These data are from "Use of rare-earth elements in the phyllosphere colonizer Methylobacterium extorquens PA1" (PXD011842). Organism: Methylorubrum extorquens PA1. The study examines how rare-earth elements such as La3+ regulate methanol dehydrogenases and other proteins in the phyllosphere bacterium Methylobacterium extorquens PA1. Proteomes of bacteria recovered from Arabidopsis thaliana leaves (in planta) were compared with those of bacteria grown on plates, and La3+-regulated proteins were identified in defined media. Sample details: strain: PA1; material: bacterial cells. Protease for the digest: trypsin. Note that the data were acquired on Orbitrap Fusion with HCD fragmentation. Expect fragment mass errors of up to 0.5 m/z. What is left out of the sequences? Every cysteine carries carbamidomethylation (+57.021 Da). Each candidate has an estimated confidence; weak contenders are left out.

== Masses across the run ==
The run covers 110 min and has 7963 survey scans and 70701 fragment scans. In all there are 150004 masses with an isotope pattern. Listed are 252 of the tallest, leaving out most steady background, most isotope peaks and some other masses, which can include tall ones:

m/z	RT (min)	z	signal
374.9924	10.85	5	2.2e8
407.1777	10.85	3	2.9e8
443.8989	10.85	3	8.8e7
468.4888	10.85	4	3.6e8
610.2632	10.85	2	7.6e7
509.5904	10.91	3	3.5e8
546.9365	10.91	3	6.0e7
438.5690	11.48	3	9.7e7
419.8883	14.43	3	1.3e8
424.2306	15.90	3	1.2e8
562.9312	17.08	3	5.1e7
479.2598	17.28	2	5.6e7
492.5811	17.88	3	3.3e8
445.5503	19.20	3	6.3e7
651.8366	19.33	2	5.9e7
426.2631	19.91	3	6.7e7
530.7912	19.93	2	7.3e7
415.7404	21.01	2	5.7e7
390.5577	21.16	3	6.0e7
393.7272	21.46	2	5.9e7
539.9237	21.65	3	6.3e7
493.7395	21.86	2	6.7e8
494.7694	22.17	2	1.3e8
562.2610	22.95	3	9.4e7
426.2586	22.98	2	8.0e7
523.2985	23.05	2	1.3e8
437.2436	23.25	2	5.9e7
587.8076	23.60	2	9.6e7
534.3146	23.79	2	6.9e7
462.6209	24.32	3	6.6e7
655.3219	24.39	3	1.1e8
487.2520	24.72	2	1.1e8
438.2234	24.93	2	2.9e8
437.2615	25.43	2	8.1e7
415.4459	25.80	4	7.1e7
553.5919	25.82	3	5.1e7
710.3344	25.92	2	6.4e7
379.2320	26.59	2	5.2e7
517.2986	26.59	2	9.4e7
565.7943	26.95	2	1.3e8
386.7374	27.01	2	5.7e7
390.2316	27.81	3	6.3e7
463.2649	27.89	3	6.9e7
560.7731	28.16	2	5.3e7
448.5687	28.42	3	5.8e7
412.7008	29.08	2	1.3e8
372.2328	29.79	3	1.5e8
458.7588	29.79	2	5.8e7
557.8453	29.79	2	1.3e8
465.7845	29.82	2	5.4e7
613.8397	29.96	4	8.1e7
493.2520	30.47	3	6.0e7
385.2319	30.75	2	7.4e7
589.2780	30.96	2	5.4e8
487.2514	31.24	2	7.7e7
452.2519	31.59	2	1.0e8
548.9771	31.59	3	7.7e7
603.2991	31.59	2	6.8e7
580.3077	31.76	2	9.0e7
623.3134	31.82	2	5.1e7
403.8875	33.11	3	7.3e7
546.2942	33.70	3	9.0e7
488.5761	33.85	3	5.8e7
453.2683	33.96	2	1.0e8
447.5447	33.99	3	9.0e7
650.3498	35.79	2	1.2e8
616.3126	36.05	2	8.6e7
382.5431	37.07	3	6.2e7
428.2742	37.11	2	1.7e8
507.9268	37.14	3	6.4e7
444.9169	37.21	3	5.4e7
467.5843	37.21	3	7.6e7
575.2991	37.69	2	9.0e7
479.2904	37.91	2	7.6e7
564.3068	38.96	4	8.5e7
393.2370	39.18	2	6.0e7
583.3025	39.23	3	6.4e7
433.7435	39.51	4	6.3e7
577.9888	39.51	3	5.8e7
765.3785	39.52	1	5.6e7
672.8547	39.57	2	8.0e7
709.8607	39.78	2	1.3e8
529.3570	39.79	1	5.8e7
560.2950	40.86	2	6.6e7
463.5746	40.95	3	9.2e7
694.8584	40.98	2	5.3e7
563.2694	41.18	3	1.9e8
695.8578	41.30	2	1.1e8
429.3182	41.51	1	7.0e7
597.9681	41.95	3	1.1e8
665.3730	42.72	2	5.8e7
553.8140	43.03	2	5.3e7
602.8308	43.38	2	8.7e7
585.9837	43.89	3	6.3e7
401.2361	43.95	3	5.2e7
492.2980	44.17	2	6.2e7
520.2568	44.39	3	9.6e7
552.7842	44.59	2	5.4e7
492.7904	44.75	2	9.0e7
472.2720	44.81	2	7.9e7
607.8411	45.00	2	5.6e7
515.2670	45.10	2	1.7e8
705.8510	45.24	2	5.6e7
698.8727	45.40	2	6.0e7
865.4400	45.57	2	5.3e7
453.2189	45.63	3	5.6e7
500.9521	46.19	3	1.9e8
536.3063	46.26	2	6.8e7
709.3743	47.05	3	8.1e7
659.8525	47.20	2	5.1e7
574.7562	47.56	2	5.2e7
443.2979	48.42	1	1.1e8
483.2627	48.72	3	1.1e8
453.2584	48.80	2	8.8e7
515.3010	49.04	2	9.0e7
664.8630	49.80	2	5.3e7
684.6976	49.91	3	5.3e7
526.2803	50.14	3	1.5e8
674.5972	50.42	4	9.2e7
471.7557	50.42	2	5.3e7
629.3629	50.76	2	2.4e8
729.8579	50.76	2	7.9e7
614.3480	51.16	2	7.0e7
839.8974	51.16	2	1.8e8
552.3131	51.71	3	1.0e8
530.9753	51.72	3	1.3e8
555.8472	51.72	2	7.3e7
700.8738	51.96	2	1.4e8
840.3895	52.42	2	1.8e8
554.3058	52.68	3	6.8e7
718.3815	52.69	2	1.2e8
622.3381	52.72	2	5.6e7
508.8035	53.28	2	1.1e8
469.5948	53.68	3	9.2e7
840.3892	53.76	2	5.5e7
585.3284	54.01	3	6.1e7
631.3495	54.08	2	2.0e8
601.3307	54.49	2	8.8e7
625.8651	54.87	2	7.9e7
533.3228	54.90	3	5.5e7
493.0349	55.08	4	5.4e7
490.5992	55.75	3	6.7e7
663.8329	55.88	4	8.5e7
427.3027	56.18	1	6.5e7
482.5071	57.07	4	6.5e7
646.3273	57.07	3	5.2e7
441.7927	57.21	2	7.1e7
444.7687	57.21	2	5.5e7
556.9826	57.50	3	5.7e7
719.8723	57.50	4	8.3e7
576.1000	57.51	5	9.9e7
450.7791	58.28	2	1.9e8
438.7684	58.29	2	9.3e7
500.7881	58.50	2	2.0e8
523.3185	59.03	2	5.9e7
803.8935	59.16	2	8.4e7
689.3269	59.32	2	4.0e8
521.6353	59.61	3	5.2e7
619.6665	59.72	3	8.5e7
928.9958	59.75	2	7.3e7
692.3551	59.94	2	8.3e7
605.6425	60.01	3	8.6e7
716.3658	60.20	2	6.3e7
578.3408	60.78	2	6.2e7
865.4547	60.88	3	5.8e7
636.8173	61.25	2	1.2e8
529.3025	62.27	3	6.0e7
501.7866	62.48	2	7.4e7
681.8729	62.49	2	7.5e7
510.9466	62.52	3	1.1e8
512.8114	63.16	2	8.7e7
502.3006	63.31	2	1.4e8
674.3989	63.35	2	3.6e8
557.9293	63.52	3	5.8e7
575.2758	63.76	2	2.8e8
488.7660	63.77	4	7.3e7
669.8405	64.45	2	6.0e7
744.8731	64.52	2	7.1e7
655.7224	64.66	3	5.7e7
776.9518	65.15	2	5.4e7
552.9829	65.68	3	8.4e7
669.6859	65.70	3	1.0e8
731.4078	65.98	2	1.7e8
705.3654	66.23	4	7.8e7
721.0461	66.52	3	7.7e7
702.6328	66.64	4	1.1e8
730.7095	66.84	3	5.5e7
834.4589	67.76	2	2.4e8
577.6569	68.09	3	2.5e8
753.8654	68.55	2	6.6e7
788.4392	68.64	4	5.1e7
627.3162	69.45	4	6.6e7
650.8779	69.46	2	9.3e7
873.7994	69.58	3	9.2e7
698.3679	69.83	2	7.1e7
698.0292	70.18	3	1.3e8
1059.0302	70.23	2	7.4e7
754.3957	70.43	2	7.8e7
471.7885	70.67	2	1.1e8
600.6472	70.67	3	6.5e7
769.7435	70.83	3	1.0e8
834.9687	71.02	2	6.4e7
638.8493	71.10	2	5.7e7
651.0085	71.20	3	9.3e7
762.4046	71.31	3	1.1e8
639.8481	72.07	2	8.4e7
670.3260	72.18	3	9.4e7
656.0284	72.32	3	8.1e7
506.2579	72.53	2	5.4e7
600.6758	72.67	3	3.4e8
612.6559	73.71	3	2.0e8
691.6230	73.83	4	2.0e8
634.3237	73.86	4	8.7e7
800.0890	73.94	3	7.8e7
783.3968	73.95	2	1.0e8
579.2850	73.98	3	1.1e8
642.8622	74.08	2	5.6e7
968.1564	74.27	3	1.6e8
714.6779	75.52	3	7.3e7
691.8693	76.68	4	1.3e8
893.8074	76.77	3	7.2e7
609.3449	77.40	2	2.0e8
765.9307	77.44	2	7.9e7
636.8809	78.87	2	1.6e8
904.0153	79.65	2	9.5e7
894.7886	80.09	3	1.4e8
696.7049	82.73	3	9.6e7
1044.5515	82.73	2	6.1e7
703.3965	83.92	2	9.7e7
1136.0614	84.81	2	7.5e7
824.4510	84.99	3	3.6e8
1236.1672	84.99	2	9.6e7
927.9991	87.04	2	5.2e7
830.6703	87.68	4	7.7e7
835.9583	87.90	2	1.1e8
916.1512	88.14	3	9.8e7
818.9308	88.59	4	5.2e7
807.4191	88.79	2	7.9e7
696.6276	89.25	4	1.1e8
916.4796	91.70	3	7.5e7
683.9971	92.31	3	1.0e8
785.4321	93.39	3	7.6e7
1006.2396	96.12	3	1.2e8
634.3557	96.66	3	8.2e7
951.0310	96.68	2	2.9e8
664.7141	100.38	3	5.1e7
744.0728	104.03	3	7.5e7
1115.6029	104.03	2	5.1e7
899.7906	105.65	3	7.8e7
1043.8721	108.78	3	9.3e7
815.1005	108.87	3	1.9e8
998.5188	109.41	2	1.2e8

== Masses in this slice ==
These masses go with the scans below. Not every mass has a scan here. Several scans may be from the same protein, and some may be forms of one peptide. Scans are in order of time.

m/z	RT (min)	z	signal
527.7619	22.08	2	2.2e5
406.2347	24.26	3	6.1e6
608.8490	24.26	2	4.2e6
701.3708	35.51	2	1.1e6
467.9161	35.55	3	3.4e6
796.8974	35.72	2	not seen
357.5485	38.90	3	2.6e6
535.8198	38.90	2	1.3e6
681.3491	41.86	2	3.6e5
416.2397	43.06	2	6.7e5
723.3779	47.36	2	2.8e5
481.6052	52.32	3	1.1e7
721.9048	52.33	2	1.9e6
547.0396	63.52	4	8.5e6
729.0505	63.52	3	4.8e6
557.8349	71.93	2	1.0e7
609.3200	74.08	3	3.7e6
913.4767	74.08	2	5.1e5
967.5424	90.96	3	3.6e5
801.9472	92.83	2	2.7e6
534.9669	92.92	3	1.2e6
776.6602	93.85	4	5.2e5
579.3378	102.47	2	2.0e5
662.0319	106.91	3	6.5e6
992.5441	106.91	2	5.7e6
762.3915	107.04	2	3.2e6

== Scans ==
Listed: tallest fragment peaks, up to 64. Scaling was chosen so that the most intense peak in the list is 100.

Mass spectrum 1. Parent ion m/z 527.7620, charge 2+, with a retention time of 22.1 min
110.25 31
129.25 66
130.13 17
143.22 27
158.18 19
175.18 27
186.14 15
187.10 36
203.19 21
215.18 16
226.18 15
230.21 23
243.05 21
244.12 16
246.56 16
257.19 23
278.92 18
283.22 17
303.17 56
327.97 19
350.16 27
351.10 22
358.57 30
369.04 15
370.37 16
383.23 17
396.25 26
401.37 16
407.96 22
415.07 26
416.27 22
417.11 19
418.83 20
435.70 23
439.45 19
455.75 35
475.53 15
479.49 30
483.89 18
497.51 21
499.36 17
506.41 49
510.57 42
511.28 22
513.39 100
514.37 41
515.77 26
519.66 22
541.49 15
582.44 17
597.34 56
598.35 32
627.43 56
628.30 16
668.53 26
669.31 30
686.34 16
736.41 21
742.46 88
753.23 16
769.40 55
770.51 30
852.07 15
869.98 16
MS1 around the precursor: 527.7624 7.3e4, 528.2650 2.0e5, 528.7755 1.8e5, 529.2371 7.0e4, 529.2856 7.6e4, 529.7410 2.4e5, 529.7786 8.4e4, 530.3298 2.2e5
Annotation: 597.34: y5 | 769.40: y7 | 187.10: b2 | 770.51: y7 13C | 175.18: y1 | 668.53: y6 | 158.18: y1-NH3
Best hit: EGVTASATYR
Chance of being right: 90%
From: LPS-assembly protein LptD (lptD, A0A1P8QQM9, Methylorubrum extorquens)

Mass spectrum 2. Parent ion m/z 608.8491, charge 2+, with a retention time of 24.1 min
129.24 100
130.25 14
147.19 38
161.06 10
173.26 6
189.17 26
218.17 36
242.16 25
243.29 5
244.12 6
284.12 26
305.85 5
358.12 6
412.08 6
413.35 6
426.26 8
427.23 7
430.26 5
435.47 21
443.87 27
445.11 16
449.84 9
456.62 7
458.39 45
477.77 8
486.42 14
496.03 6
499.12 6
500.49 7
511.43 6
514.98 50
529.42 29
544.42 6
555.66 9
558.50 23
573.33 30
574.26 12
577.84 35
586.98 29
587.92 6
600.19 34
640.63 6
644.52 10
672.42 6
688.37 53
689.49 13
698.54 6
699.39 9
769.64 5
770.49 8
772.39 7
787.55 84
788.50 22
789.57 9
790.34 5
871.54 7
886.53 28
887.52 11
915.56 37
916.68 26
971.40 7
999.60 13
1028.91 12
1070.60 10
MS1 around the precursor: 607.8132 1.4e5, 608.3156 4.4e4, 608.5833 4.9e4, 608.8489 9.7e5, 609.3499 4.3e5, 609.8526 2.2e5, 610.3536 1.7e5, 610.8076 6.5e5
Annotation: 129.24: y1-H2O | 787.55: y7 | 688.37: y6 | 514.98: y9 2+ | 458.39: y8 2+ | 147.19: y1 | 915.56: y8 | 218.17: y2 | 600.19: p-H2O 2+ | 573.33: y5 | 529.42: b5 | 886.53: b8 | 443.87: b8 2+ | 284.12: b3-H2O | 189.17: b2 | 916.68: y8 13C | 558.50: y10 2+ | 788.50: y7 13C | 689.49: y6 13C | 999.60: b9 | 574.26: y5 13C | 887.52: b8 13C | 644.52: b6 | 161.06: a2 | 1070.60: b10 | 770.49: y7-NH3 | 772.39: b7 | 511.43: b5-H2O | 413.35: b4-NH3 | 430.26: b4
Best hit: TSIKVDQNIAK
Chance of being right: 99%
From: Helicase domain protein (Mchl_4857, B7KSF4, Methylorubrum extorquens)

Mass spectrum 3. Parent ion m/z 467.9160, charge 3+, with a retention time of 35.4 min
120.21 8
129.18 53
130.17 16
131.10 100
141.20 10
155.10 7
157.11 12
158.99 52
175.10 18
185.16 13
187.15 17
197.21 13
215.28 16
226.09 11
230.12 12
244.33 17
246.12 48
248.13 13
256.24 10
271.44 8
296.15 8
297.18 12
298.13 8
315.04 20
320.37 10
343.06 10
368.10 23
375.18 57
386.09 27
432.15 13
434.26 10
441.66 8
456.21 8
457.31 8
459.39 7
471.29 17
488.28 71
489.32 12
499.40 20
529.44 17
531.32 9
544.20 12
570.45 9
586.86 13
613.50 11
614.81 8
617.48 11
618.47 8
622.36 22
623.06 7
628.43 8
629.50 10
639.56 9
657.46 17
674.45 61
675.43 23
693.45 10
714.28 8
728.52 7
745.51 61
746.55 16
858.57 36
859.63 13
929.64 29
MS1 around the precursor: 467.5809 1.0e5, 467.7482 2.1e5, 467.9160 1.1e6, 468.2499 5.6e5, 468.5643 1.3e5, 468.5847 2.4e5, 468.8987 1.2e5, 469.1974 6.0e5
Annotation: 131.10: a2 | 488.28: y4 | 674.45: y6 | 745.51: y7 | 375.18: y3 | 158.99: b2 | 246.12: y2 | 858.57: y8 | 929.64: y9 | 675.43: y6 13C | 622.36: y12 2+ | 175.10: y1 | 529.44: y10 2+ | 657.46: b7 | 471.29: y4-NH3 | 746.55: y7 13C | 859.63: y8 13C | 586.86: y11 2+ | 489.32: y4 13C | 544.20: b6 | 230.12: b3 | 157.11: y1-H2O | 617.48: y5 | 320.37: b7-H2O 2+ | 141.20: b2-H2O | 728.52: b8
Best hit: SAADKALAGEIEAR
Chance of being right: 99%
From: Helicase domain protein (Mchl_4857, B7KSF4, Methylorubrum extorquens)

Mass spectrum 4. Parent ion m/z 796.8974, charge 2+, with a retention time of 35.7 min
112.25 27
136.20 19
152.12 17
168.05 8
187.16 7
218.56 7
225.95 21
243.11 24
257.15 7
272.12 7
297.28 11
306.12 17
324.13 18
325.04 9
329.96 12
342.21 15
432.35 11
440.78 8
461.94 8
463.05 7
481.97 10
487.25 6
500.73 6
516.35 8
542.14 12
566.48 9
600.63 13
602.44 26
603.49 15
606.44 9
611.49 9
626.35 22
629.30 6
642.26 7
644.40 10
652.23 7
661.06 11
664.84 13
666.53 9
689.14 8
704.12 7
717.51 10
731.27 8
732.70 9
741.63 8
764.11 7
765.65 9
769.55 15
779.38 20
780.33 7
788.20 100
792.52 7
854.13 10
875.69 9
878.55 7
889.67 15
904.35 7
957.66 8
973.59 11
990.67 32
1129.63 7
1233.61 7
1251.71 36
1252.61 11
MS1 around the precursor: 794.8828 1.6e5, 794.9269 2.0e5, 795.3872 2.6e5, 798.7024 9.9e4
Annotation: 788.20: p-H2O 2+ | 1251.71: y13 | 990.67: y10 | 602.44: y6 | 243.11: b2 | 626.35: y13 2+ | 324.13: b3-H2O | 889.67: y9 | 342.21: b3 | 432.35: y4 | 1252.61: y13 13C | 973.59: b10-H2O or y10-NH3 | 717.51: y7 | 516.35: b5 | 1233.61: y13-H2O | 257.15: y2-NH3
Best hit: QNVSSSTTADGIASVR
Chance of being right: 99%
From: LPS-assembly protein LptD (lptD, A0A1P8QQM9, Methylorubrum extorquens)

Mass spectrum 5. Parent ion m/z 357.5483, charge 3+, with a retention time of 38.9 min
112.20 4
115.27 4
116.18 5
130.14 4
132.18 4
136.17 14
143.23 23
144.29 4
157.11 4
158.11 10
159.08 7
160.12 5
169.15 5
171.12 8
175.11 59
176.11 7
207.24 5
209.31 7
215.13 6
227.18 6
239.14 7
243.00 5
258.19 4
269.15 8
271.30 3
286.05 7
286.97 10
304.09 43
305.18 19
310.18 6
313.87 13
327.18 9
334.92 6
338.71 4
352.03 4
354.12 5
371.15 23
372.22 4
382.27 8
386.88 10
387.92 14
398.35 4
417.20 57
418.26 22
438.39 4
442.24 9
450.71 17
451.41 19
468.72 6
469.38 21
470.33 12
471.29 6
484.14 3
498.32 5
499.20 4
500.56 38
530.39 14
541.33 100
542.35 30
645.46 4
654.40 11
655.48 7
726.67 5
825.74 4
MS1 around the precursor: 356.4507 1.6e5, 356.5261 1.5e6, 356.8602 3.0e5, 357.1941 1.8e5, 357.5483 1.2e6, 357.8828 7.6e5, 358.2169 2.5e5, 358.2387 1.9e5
Annotation: 541.33: b5 | 175.11: y1 | 417.20: y3 | 304.09: y2 | 500.56: y8 2+ | 542.35: b5 13C | 418.26: y3 13C | 450.71: y7 2+ | 530.39: y4 | 654.40: b6 | 158.11: y1-NH3 | 327.18: b3 | 442.24: y7-NH3 2+ or y7-H2O 2+ | 171.12: b2 | 310.18: b3-NH3 | 157.11: y1-H2O | 645.46: y5 | 271.30: b5 2+
Best hit: AVRVDILER
Chance of being right: 99%
From: Helicase domain protein (Mchl_4857, B7KSF4, Methylorubrum extorquens)

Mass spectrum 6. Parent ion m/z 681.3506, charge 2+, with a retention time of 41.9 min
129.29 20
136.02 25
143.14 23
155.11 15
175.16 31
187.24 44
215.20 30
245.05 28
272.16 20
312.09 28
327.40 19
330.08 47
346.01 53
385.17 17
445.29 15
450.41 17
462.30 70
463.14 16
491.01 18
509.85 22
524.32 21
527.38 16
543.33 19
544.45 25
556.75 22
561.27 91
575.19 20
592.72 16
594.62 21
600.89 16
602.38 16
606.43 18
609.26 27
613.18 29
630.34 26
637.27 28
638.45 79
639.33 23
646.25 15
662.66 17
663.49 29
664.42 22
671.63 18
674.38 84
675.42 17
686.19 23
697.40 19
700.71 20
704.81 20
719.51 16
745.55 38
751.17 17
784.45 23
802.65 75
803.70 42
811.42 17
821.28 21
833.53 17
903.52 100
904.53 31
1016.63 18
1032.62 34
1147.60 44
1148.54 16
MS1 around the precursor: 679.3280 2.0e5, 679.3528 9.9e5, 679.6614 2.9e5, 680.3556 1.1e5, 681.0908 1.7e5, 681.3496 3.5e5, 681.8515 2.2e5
Annotation: 903.52: y9 | 561.27: y5 | 674.38: y6 | 802.65: y8 | 462.30: y4 | 330.08: b3 | 1147.60: y11 | 187.24: a2 | 803.70: y8 13C | 745.55: y7 | 1032.62: y10 | 175.16: y1 | 904.53: y9 13C | 215.20: b2 | 543.33: y5-H2O | 675.42: y6 13C | 463.14: y4 13C | 1148.54: y11 13C | 445.29: y4-NH3
Best hit: LTDETGALVTGER
Chance of being right: 99%
From: LPS-assembly protein LptD (lptD, A0A1P8QQM9, Methylorubrum extorquens)

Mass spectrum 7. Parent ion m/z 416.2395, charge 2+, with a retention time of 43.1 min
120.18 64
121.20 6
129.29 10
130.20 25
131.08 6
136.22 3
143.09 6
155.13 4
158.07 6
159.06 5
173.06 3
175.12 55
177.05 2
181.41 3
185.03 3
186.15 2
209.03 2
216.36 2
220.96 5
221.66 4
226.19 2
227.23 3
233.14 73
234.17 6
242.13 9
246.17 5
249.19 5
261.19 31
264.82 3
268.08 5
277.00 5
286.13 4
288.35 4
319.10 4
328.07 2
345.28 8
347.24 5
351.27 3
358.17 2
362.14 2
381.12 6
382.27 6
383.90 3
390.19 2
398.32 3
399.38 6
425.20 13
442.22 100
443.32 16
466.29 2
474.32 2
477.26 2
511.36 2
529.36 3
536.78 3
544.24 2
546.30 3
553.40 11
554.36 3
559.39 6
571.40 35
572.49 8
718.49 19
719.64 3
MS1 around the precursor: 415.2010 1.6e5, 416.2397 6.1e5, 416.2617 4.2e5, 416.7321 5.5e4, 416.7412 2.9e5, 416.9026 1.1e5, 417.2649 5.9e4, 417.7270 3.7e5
Annotation: 442.22: y4 | 233.14: a2 | 120.18: Imm-F | 175.12: y1 | 571.40: y5 | 261.19: b2 | 718.49: y6 | 443.32: y4 13C | 425.20: y4-NH3 | 553.40: y5-H2O | 345.28: y3 | 572.49: y5 13C | 288.35: y2 | 719.64: y6 13C | 544.24: b5 | 390.19: b3
Best hit: LFEPGIR
Chance of being right: 99%
From: Helicase domain protein (Mchl_4857, B7KSF4, Methylorubrum extorquens)

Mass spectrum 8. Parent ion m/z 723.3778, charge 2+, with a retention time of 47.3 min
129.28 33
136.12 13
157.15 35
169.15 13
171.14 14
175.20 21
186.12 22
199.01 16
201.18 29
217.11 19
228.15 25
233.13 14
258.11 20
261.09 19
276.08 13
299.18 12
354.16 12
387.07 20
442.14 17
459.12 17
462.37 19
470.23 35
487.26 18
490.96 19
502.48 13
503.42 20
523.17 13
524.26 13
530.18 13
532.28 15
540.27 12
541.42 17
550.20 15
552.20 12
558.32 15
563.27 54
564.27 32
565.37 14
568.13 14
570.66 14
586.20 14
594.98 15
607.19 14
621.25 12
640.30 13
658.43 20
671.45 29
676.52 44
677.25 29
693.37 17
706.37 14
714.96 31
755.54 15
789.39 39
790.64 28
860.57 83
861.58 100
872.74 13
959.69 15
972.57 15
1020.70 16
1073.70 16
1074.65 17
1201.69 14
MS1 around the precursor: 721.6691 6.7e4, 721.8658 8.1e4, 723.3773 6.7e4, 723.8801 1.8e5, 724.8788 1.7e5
Annotation: 860.57: y8 | 563.27: y5 | 676.52: y6 | 789.39: y7 | 470.23: b5-NH3 | 157.15: b2 | 129.28: a2 | 658.43: y6-H2O | 462.37: y4 | 487.26: b5 | 1073.70: y10 | 959.69: y9 | 558.32: a6 | 586.20: b6 | 276.08: y2 | 640.30: b7-NH3
Best hit: VGSENVALITGEEK
Chance of being right: 99%
From: Helicase domain protein (Mchl_4857, B7KSF4, Methylorubrum extorquens)

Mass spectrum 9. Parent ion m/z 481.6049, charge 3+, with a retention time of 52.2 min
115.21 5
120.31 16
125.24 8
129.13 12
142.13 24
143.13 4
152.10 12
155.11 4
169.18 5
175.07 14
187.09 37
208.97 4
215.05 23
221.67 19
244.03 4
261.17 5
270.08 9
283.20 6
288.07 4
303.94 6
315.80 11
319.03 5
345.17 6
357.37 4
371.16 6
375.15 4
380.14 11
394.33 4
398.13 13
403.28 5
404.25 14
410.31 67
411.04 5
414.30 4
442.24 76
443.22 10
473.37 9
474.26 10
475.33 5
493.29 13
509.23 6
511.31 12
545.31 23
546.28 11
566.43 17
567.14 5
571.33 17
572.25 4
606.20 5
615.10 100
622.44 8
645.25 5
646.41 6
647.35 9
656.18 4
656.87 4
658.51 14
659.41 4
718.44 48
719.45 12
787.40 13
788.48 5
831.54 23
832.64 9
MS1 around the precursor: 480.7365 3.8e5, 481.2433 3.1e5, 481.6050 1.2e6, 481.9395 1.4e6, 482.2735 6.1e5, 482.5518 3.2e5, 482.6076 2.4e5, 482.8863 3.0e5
Relative to scan 7, this peptide measures about 611.33 Da heavier. Recurring here: scan 7's y1, y3, y4, y5 and y6.
Annotation: 615.10: y11 2+ | 442.24: y4 | 410.31: y11 3+ | 718.44: y6 | 187.09: a2 | 215.05: b2 | 831.54: y7 | 221.67: y4 2+ | 571.33: y5 | 566.43: y10 2+ | 175.07: y1 | 719.45: y6 13C | 443.22: y4 13C | 832.64: y7 13C | 345.17: y3 | 572.25: y5 13C
Best hit: LTPGDKLFEPGIR
Chance of being right: 99%
From: Helicase domain protein (Mchl_4857, B7KSF4, Methylorubrum extorquens)

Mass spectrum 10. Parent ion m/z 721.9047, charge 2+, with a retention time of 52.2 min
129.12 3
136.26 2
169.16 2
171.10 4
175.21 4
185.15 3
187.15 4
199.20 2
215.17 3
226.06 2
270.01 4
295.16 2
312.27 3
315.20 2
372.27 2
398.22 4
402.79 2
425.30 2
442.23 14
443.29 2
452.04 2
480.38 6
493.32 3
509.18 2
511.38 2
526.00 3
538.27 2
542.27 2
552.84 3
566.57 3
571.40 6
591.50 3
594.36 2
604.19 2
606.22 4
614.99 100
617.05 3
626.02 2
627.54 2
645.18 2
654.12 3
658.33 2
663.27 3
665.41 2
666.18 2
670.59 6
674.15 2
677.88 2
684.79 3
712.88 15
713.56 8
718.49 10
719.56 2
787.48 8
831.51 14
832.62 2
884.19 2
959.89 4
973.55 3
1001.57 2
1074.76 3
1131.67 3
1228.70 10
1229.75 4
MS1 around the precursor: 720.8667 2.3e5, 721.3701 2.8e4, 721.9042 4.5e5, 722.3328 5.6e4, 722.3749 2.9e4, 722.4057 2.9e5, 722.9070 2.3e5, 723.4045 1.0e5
Same neutral mass as scan 9, in a different charge state and at about the same time. Shared peaks include that scan's b2, y1, y4, y5, y6, y7, y10 2+ and y11 2+.
Annotation: 614.99: y11 2+ | 712.88: p-H2O 2+ | 831.51: y7 | 442.23: y4 | 1228.70: y11 | 718.49: y6 | 480.38: y8 2+ | 571.40: y5 | 187.15: a2 | 175.21: y1 | 1229.75: y11 13C | 215.17: b2 | 566.57: y10 2+ | 312.27: b3 | 1074.76: y9 | 1131.67: y10 | 443.29: y4 13C | 719.56: y6 13C | 1001.57: b9 | 832.62: y7 13C | 594.36: b6-H2O
Best hit: LTPGDKLFEPGIR
Chance of being right: 99%
From: Helicase domain protein (Mchl_4857, B7KSF4, Methylorubrum extorquens)

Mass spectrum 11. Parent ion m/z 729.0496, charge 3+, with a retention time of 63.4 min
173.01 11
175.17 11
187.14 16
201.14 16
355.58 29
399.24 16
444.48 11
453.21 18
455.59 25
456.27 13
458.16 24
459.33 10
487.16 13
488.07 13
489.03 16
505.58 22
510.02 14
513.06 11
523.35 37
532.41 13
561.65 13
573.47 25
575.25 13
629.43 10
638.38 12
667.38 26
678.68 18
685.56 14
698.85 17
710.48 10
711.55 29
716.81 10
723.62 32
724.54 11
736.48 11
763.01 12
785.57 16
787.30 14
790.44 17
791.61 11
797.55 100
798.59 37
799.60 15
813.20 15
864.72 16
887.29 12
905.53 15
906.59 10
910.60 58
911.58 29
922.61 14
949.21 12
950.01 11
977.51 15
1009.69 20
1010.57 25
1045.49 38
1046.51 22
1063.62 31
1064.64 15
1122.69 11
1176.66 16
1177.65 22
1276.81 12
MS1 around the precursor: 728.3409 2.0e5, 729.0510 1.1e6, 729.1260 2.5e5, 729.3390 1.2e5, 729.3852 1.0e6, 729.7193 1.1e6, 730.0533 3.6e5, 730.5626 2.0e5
Annotation: 797.55: y7 | 910.60: y8 | 523.35: b11-H2O 2+ | 798.59: y7 13C | 1063.62: b11 | 911.58: y8 13C | 667.38: y19 3+ | 573.47: y5 | 505.58: y9 2+ | 1009.69: y9 | 453.21: b9 2+ | 790.44: b8 | 489.03: b10 2+ | 864.72: b17 2+ | 187.14: b2 | 1176.66: b12 | 1064.64: b11 13C | 905.53: b9 | 813.20: y16 2+ | 532.41: b11 2+ | 638.38: b13 2+ | 175.17: y1 | 791.61: b8 13C | 1122.69: y10 | 710.48: y6 | 906.59: b9 13C | 629.43: b13-H2O 2+
Best hit: ADRFASAADASLVLSHDGIIR
Chance of being right: 99%
From: Helicase domain protein (Mchl_4857, B7KSF4, Methylorubrum extorquens)

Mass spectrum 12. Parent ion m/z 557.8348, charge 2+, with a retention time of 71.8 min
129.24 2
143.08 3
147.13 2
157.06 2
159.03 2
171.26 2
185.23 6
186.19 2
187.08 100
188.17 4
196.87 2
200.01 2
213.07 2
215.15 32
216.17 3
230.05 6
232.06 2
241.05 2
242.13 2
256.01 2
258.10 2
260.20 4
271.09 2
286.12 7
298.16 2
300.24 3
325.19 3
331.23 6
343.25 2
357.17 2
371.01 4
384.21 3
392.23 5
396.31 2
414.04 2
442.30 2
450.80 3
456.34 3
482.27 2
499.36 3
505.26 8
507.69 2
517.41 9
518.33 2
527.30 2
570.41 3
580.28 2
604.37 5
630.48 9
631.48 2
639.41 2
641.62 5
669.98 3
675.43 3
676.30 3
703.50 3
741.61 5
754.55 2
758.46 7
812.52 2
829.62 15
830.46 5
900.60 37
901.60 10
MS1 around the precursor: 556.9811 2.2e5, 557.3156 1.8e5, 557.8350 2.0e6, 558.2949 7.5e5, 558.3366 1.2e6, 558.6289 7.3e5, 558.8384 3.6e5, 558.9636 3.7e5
Annotation: 187.08: a2 | 900.60: y8 | 215.15: b2 | 829.62: y7 | 901.60: y8 13C | 630.48: y5 | 517.41: y4 | 286.12: b3 | 758.46: y6 | 331.23: y3 | 830.46: y7 13C | 260.20: y2 | 570.41: a6 | 499.36: y4-H2O | 147.13: y1 | 518.33: y4 13C | 159.03: Imm-W | 357.17: b4 | 242.13: y2-H2O | 631.48: y5 13C
Best hit: TLAAQLWALK
Chance of being right: 99%
From: Helicase domain protein (Mchl_4857, B7KSF4, Methylorubrum extorquens)

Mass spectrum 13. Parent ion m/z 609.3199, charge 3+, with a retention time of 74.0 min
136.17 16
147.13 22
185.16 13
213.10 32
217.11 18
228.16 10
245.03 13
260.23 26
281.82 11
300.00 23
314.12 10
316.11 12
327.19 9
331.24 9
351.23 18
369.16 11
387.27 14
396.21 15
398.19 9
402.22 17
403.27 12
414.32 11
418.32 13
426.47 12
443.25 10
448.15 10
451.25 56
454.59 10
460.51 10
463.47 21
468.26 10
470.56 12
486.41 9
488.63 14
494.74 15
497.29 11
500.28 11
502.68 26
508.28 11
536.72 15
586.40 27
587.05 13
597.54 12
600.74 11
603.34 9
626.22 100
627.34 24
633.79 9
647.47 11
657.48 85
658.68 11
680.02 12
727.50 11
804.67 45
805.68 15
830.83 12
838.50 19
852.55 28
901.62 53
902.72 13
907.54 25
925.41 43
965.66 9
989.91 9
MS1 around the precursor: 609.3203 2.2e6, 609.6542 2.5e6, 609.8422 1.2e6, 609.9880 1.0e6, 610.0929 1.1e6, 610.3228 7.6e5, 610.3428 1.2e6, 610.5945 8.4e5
Annotation: 626.22: b5 | 657.48: y7 | 451.25: y9 2+ | 901.62: y9 | 804.67: y8 | 925.41: b8 | 586.40: y6 | 260.23: y2 | 627.34: b5 13C | 147.13: y1 | 463.47: b8 2+ | 402.22: y4 | 805.68: y8 13C | 396.21: b3-H2O | 494.74: y10 2+ | 902.72: y9 13C | 647.47: b12-H2O 2+ | 414.32: b3 | 331.24: y3
Best hit: ERQPDPDSPFAALAALK
Chance of being right: 99%
From: Helicase domain protein (Mchl_4857, B7KSF4, Methylorubrum extorquens)

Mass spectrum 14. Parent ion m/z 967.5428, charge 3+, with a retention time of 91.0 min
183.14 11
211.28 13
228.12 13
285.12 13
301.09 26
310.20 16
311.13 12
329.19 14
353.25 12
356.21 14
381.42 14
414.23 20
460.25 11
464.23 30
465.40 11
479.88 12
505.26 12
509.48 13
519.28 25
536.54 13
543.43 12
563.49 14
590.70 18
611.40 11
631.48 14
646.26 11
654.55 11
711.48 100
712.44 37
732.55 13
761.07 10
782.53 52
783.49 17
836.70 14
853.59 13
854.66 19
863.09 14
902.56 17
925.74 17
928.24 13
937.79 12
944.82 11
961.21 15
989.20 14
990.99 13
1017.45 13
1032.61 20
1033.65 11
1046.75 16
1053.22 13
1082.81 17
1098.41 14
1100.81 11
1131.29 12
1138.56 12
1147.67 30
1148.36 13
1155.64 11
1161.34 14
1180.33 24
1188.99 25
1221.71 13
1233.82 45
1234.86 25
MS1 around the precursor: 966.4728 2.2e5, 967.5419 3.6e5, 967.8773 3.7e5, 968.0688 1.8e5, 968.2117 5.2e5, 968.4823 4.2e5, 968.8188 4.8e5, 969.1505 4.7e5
Annotation: 711.48: y7 | 782.53: y8 | 1233.82: y13 | 712.44: y7 13C | 464.23: b4 | 1234.86: y13 13C | 414.23: y4 | 1032.61: b9 | 783.49: y8 13C | 563.49: b5 | 989.20: b19 2+ | 853.59: y9 | 1033.65: b9 13C | 465.40: b4 13C
Best hit: (+43.01)-SLGYVAQNRPGPAITVPLVAAAPTVPAAR
Chance of being right: 35%
From: Helicase domain protein (Mchl_4857, B7KSF4, Methylorubrum extorquens), if the peptide is right

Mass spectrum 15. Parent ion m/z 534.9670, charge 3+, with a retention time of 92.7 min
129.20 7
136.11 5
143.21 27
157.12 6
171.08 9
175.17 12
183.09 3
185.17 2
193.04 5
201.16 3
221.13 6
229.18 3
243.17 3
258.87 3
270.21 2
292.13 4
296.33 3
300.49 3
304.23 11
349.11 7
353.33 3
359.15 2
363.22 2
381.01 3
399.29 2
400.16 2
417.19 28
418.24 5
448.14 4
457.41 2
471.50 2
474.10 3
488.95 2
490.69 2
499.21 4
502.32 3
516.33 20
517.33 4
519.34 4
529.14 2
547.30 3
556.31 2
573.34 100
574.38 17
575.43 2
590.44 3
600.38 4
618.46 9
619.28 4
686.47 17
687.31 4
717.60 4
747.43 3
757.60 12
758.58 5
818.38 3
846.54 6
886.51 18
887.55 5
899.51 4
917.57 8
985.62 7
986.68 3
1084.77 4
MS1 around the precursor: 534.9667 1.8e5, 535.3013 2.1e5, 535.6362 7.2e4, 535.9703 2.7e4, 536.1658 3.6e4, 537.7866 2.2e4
Annotation: 573.34: y5 | 417.19: y3 | 143.21: a2 | 516.33: y4 | 886.51: y8 | 686.47: y6 | 574.38: y5 13C | 757.60: y7 | 175.17: y1 | 304.23: y2 | 171.08: b2 | 618.46: b6 | 917.57: b9 | 985.62: y9 | 157.12: y1-H2O | 846.54: b8 | 758.58: y7 13C | 418.24: y3 13C | 136.11: Imm-Y | 887.55: y8 13C | 519.34: b5 | 1084.77: y10 | 687.31: y6 13C | 899.51: b9-H2O | 619.28: b6 13C | 517.33: y4 13C | 600.38: b6-H2O | 986.68: y9 13C | 502.32: b5-NH3 | 399.29: y3-H2O
Best hit: GIGYQVVEALGVLER
Chance of being right: 99%
From: Helicase domain protein (Mchl_4857, B7KSF4, Methylorubrum extorquens)

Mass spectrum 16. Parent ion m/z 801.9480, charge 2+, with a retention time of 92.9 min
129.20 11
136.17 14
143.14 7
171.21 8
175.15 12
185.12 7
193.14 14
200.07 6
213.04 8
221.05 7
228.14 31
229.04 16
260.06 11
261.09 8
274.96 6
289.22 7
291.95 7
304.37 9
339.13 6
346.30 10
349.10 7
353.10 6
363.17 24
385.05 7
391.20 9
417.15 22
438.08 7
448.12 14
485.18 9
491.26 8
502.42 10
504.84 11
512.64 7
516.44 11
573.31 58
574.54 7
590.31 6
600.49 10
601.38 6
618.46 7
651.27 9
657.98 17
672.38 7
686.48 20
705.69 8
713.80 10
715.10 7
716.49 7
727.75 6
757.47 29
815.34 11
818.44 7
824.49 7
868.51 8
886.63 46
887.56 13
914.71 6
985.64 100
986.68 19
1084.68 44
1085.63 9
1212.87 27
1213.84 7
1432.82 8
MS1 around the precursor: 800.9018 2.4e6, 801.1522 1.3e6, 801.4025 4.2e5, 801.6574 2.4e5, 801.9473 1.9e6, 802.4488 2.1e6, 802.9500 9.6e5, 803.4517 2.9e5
The same neutral mass as scan 15, in a different charge state and at about the same time. Recurring here: scan 15's y3, y4, y5, y6, y7, y8, y9 and y10.
Annotation: 985.64: y9 | 573.31: y5 | 886.63: y8 | 1084.68: y10 | 228.14: b3 | 757.47: y7 | 1212.87: y11 | 363.17: a4 | 417.15: y3 | 686.48: y6 | 986.68: y9 13C | 136.17: Imm-Y | 887.56: y8 13C | 175.15: y1 | 516.44: y4 | 600.49: b6-H2O | 502.42: b5-NH3 | 1085.63: y10 13C | 391.20: b4 | 304.37: y2 | 1432.82: y13 | 491.26: a5 | 868.51: y8-H2O | 171.21: b2 | 1213.84: y11 13C | 818.44: a8 | 143.14: a2 | 618.46: b6 | 590.31: a6 | 200.07: a3
Best hit: GIGYQVVEALGVLER
Chance of being right: 99%
From: Helicase domain protein (Mchl_4857, B7KSF4, Methylorubrum extorquens)

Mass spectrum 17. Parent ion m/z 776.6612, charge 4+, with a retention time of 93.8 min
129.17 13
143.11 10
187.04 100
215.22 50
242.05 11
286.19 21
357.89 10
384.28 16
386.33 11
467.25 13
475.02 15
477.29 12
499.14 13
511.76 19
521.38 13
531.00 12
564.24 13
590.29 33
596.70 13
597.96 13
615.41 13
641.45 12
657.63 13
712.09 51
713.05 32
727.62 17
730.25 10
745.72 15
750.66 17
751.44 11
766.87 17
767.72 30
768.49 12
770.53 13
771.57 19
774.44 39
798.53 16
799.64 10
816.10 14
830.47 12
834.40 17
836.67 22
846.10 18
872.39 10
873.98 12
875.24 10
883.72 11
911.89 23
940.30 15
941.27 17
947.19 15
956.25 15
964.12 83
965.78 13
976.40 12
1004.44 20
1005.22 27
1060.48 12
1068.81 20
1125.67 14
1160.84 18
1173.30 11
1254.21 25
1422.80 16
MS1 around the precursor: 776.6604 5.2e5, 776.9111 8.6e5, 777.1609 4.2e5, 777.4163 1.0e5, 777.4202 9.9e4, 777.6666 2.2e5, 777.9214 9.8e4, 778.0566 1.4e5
Annotation: 187.04: a2 | 964.12: y28 3+ | 712.09: y14 2+ | 215.22: b2 | 774.44: y23 3+ | 590.29: y6 | 286.19: b3 | 1004.44: y20 2+ | 1068.81: y21 2+ | 1160.84: y23 2+ | 750.66: y22 3+ | 727.62: y7 | 798.53: y8 | 1422.80: y14 | 947.19: y19 2+ | 467.25: b5-H2O | 477.29: y5 | 873.98: y25 3+ | 799.64: y8 13C
Best hit: TLAAQLWALKN(+0.98)GGLDQPGLDEIAHLASSGR
Chance of being right: 90%
Other contenders: TLAAQLWALKNGGLDQ(+0.98)PGLDEIAHLASSGR 5%
Same sequence; the site is what is uncertain.
From: Helicase domain protein (Mchl_4857, B7KSF4, Methylorubrum extorquens)

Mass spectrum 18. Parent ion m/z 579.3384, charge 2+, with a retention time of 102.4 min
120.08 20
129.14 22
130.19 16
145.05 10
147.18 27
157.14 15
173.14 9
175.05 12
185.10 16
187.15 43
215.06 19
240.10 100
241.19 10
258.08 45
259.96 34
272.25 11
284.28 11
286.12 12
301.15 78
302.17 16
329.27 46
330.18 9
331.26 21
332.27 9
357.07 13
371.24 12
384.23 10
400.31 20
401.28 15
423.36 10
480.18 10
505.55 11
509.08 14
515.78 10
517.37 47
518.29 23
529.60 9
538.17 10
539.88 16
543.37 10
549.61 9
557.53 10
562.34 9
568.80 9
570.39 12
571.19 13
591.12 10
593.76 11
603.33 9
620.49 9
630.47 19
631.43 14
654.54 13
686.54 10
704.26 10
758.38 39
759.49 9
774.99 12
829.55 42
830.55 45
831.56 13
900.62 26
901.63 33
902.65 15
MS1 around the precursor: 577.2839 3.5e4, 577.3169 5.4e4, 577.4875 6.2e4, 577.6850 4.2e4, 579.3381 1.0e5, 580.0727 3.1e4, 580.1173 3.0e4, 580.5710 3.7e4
Against scan 12, this peptide measures about 43.01 Da heavier. Shared peaks include that scan's y1, y3, y4, y5, y6, y7 and y8. Shifted by that mass: scan 12's b2 to 258.08, b3 to 329.27, b4 to 400.31.
Annotation: 240.10: b2-H2O | 301.15: a3 | 517.37: y4 | 329.27: b3 | 258.08: b2 | 829.55: y7 | 758.38: y6 | 147.18: y1 | 900.62: y8 | 129.14: y1-H2O | 331.26: y3 | 400.31: b4 | 630.47: y5 | 570.39: p-H2O 2+ | 145.05: b1 | 759.49: y6 13C
Best hit: (+43.01)-TLAAQLWALK
Chance of being right: 90%
From: Helicase domain protein (Mchl_4857, B7KSF4, Methylorubrum extorquens)

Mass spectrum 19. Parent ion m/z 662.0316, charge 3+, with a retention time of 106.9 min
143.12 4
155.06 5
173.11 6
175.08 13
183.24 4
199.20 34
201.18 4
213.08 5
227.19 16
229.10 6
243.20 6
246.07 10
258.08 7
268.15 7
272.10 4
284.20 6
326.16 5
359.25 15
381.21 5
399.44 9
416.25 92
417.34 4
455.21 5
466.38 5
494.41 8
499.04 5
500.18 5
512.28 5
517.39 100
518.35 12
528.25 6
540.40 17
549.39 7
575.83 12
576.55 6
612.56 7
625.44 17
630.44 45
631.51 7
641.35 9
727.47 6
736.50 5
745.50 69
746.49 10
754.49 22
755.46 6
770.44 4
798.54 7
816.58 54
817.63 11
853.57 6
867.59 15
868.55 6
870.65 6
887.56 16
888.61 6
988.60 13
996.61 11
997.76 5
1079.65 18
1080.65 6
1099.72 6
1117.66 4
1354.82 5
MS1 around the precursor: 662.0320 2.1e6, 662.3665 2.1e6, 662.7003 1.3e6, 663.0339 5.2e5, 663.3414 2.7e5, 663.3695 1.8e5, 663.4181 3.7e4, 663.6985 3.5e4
Annotation: 517.39: y5 | 416.25: y4 | 745.50: y7 | 816.58: y8 | 630.44: y6 | 199.20: a2 | 754.49: b7 | 1079.65: b10-H2O | 625.44: b6 | 540.40: b10-H2O 2+ | 227.19: b2 | 887.56: y9 | 867.59: b8 | 359.25: y3 | 175.08: y1 | 988.60: y10 | 575.83: b11-H2O 2+ | 518.35: y5 13C | 996.61: b9 | 817.63: y8 13C | 746.49: y7 13C | 246.07: y2 | 494.41: b5 | 549.39: b10 2+ | 631.51: y6 13C | 798.54: y8-H2O | 888.61: y9 13C | 727.47: y7-H2O | 1080.65: b10-H2O 13C | 755.46: b7 13C | 284.20: b3 | 229.10: y2-NH3 | 868.55: b8 13C | 499.04: b9 2+ | 997.76: b9 13C | 466.38: a5 | 736.50: b7-H2O | 1354.82: b13 | 381.21: b4 | 1117.66: y11 | 417.34: y4 13C
Best hit: LLGPLMEIETAADLTGLAR
Chance of being right: 99%
From: Helicase domain protein (Mchl_4857, B7KSF4, Methylorubrum extorquens)

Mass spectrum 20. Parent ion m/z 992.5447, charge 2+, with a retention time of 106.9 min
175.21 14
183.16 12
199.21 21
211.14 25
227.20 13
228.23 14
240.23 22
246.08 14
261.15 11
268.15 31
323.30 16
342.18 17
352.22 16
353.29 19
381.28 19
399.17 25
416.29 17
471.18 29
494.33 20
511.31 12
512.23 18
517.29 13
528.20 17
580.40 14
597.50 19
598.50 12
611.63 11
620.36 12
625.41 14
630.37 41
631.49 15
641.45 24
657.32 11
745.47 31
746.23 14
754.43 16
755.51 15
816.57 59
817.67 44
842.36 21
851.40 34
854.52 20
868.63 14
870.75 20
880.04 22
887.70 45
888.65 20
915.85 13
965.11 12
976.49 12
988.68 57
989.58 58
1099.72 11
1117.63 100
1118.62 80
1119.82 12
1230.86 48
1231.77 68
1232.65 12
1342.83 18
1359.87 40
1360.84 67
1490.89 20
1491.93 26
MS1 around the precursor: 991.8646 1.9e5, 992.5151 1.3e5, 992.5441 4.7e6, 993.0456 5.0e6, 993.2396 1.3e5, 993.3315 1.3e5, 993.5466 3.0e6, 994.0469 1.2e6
The same neutral mass as scan 19, in a different charge state and at about the same time. Shared peaks include scan 19's y4, y5, y6, y7, y8, y9, y10 and y11.
Annotation: 1117.63: y11 | 1118.62: y11 13C | 816.57: y8 | 988.68: y10 | 1230.86: y12 | 887.70: y9 | 630.37: y6 | 1359.87: y13 | 851.40: y16 2+ | 745.47: y7 | 199.21: a2 | 888.65: y9 13C | 1490.89: y14 | 494.33: b5 | 597.50: a6 | 353.29: a4 | 381.28: b4 | 1342.83: y13-NH3 | 416.29: y4 | 754.43: b7 | 631.49: y6 13C | 175.21: y1 | 228.23: y2-H2O | 246.08: y2 | 625.41: b6 | 227.20: b2 | 517.29: y5 | 1099.72: y11-H2O
Best hit: LLGPLMEIETAADLTGLAR
Chance of being right: 99%
From: Helicase domain protein (Mchl_4857, B7KSF4, Methylorubrum extorquens)

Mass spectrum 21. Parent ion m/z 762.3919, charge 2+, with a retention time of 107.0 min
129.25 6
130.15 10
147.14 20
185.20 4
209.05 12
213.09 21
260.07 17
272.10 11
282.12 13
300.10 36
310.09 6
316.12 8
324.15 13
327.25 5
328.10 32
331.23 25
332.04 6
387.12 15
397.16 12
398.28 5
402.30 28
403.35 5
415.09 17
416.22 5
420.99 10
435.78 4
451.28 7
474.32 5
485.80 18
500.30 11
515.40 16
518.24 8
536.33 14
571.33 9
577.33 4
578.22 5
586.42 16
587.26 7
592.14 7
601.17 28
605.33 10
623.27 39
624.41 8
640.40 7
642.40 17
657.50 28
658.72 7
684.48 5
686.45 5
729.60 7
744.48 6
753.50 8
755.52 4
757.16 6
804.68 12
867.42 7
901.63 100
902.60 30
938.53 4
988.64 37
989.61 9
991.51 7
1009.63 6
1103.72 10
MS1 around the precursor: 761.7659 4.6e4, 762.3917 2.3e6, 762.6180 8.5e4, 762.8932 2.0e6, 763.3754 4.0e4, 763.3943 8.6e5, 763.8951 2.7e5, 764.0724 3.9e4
Compared with scan 13, the neutral mass is about 302.17 Da lighter. Recurring here: that scan's y1, y3, y4, y6, y7, y8, y9 and y9 2+. Shifted by that mass: that scan's b5 to 324.15 (b3 here), b8 to 623.27 (b6 here).
Annotation: 901.63: y9 | 623.27: b6 | 988.64: y10 | 902.60: y9 13C | 601.17: y12 2+ | 657.50: y7 | 402.30: y4 | 331.23: y3 | 147.14: y1 | 485.80: y10-H2O 2+ | 515.40: y5 | 586.42: y6 | 536.33: b5 | 324.15: b3 | 209.05: b2 | 804.68: y8 | 605.33: b6-H2O | 130.15: y1-NH3 | 1103.72: y11 | 989.61: y10 13C | 518.24: b5-H2O | 624.41: b6 13C | 753.50: p-H2O 2+ | 587.26: y6 13C | 867.42: b8 | 451.28: y9 2+ | 640.40: y7-NH3 | 991.51: b10-H2O | 403.35: y4 13C | 938.53: b9
Best hit: (-17.03)-QPDPDSPFAALAALK
Chance of being right: 99%
From: Helicase domain protein (Mchl_4857, B7KSF4, Methylorubrum extorquens)

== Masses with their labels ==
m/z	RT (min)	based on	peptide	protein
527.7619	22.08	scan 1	EGVTASATYR	lptD
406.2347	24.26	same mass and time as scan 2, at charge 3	TSIKVDQNIAK	Helicase domain protein (B7KSF4)
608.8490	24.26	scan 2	TSIKVDQNIAK	Helicase domain protein (B7KSF4)
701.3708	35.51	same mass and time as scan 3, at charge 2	SAADKALAGEIEAR	Helicase domain protein (B7KSF4)
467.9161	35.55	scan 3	SAADKALAGEIEAR	Helicase domain protein (B7KSF4)
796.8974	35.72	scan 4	QNVSSSTTADGIASVR	lptD
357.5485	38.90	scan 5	AVRVDILER	Helicase domain protein (B7KSF4)
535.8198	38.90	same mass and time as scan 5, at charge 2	AVRVDILER	Helicase domain protein (B7KSF4)
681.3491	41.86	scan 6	LTDETGALVTGER	lptD
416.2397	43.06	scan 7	LFEPGIR	Helicase domain protein (B7KSF4)
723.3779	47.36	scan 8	VGSENVALITGEEK	Helicase domain protein (B7KSF4)
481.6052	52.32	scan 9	LTPGDKLFEPGIR	Helicase domain protein (B7KSF4)
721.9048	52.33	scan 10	LTPGDKLFEPGIR	Helicase domain protein (B7KSF4)
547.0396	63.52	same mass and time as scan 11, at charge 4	ADRFASAADASLVLSHDGIIR	Helicase domain protein (B7KSF4)
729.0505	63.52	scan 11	ADRFASAADASLVLSHDGIIR	Helicase domain protein (B7KSF4)
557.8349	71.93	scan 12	TLAAQLWALK	Helicase domain protein (B7KSF4)
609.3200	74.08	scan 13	ERQPDPDSPFAALAALK	Helicase domain protein (B7KSF4)
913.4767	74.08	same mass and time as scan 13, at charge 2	ERQPDPDSPFAALAALK	Helicase domain protein (B7KSF4)
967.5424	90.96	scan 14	(+43.01)-SLGYVAQNRPGPAITVPLVAAAPTVPAAR (only a guess)	Helicase domain protein (B7KSF4), if the peptide is right
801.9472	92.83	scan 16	GIGYQVVEALGVLER	Helicase domain protein (B7KSF4)
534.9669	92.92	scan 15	GIGYQVVEALGVLER	Helicase domain protein (B7KSF4)
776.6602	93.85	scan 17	TLAAQLWALKN(+0.98)GGLDQPGLDEIAHLASSGR (site uncertain)	Helicase domain protein (B7KSF4)
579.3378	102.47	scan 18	(+43.01)-TLAAQLWALK	Helicase domain protein (B7KSF4)
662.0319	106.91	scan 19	LLGPLMEIETAADLTGLAR	Helicase domain protein (B7KSF4)
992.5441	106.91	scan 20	LLGPLMEIETAADLTGLAR	Helicase domain protein (B7KSF4)
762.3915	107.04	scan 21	(-17.03)-QPDPDSPFAALAALK	Helicase domain protein (B7KSF4)

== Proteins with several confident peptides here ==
- Scans 1, 4 and 6: 3 peptides of LPS-assembly protein LptD (lptD, A0A1P8QQM9, Methylorubrum extorquens). These scans cover residues 116-128, 747-756 and 861-876 of its 876 residues.
- Scans 2, 3, 5, 7, 8, 9, 10, 11, 12, 13, 15, 16, 17, 18, 19, 20 and 21: 13 peptides of Helicase domain protein (Mchl_4857, B7KSF4, Methylorubrum extorquens). These scans cover residues 61-74, 535-569, 578-590, 620-653, 695-735, 750-758 and 1110-1126 of its 1136 residues. Scan 14 may belong here too.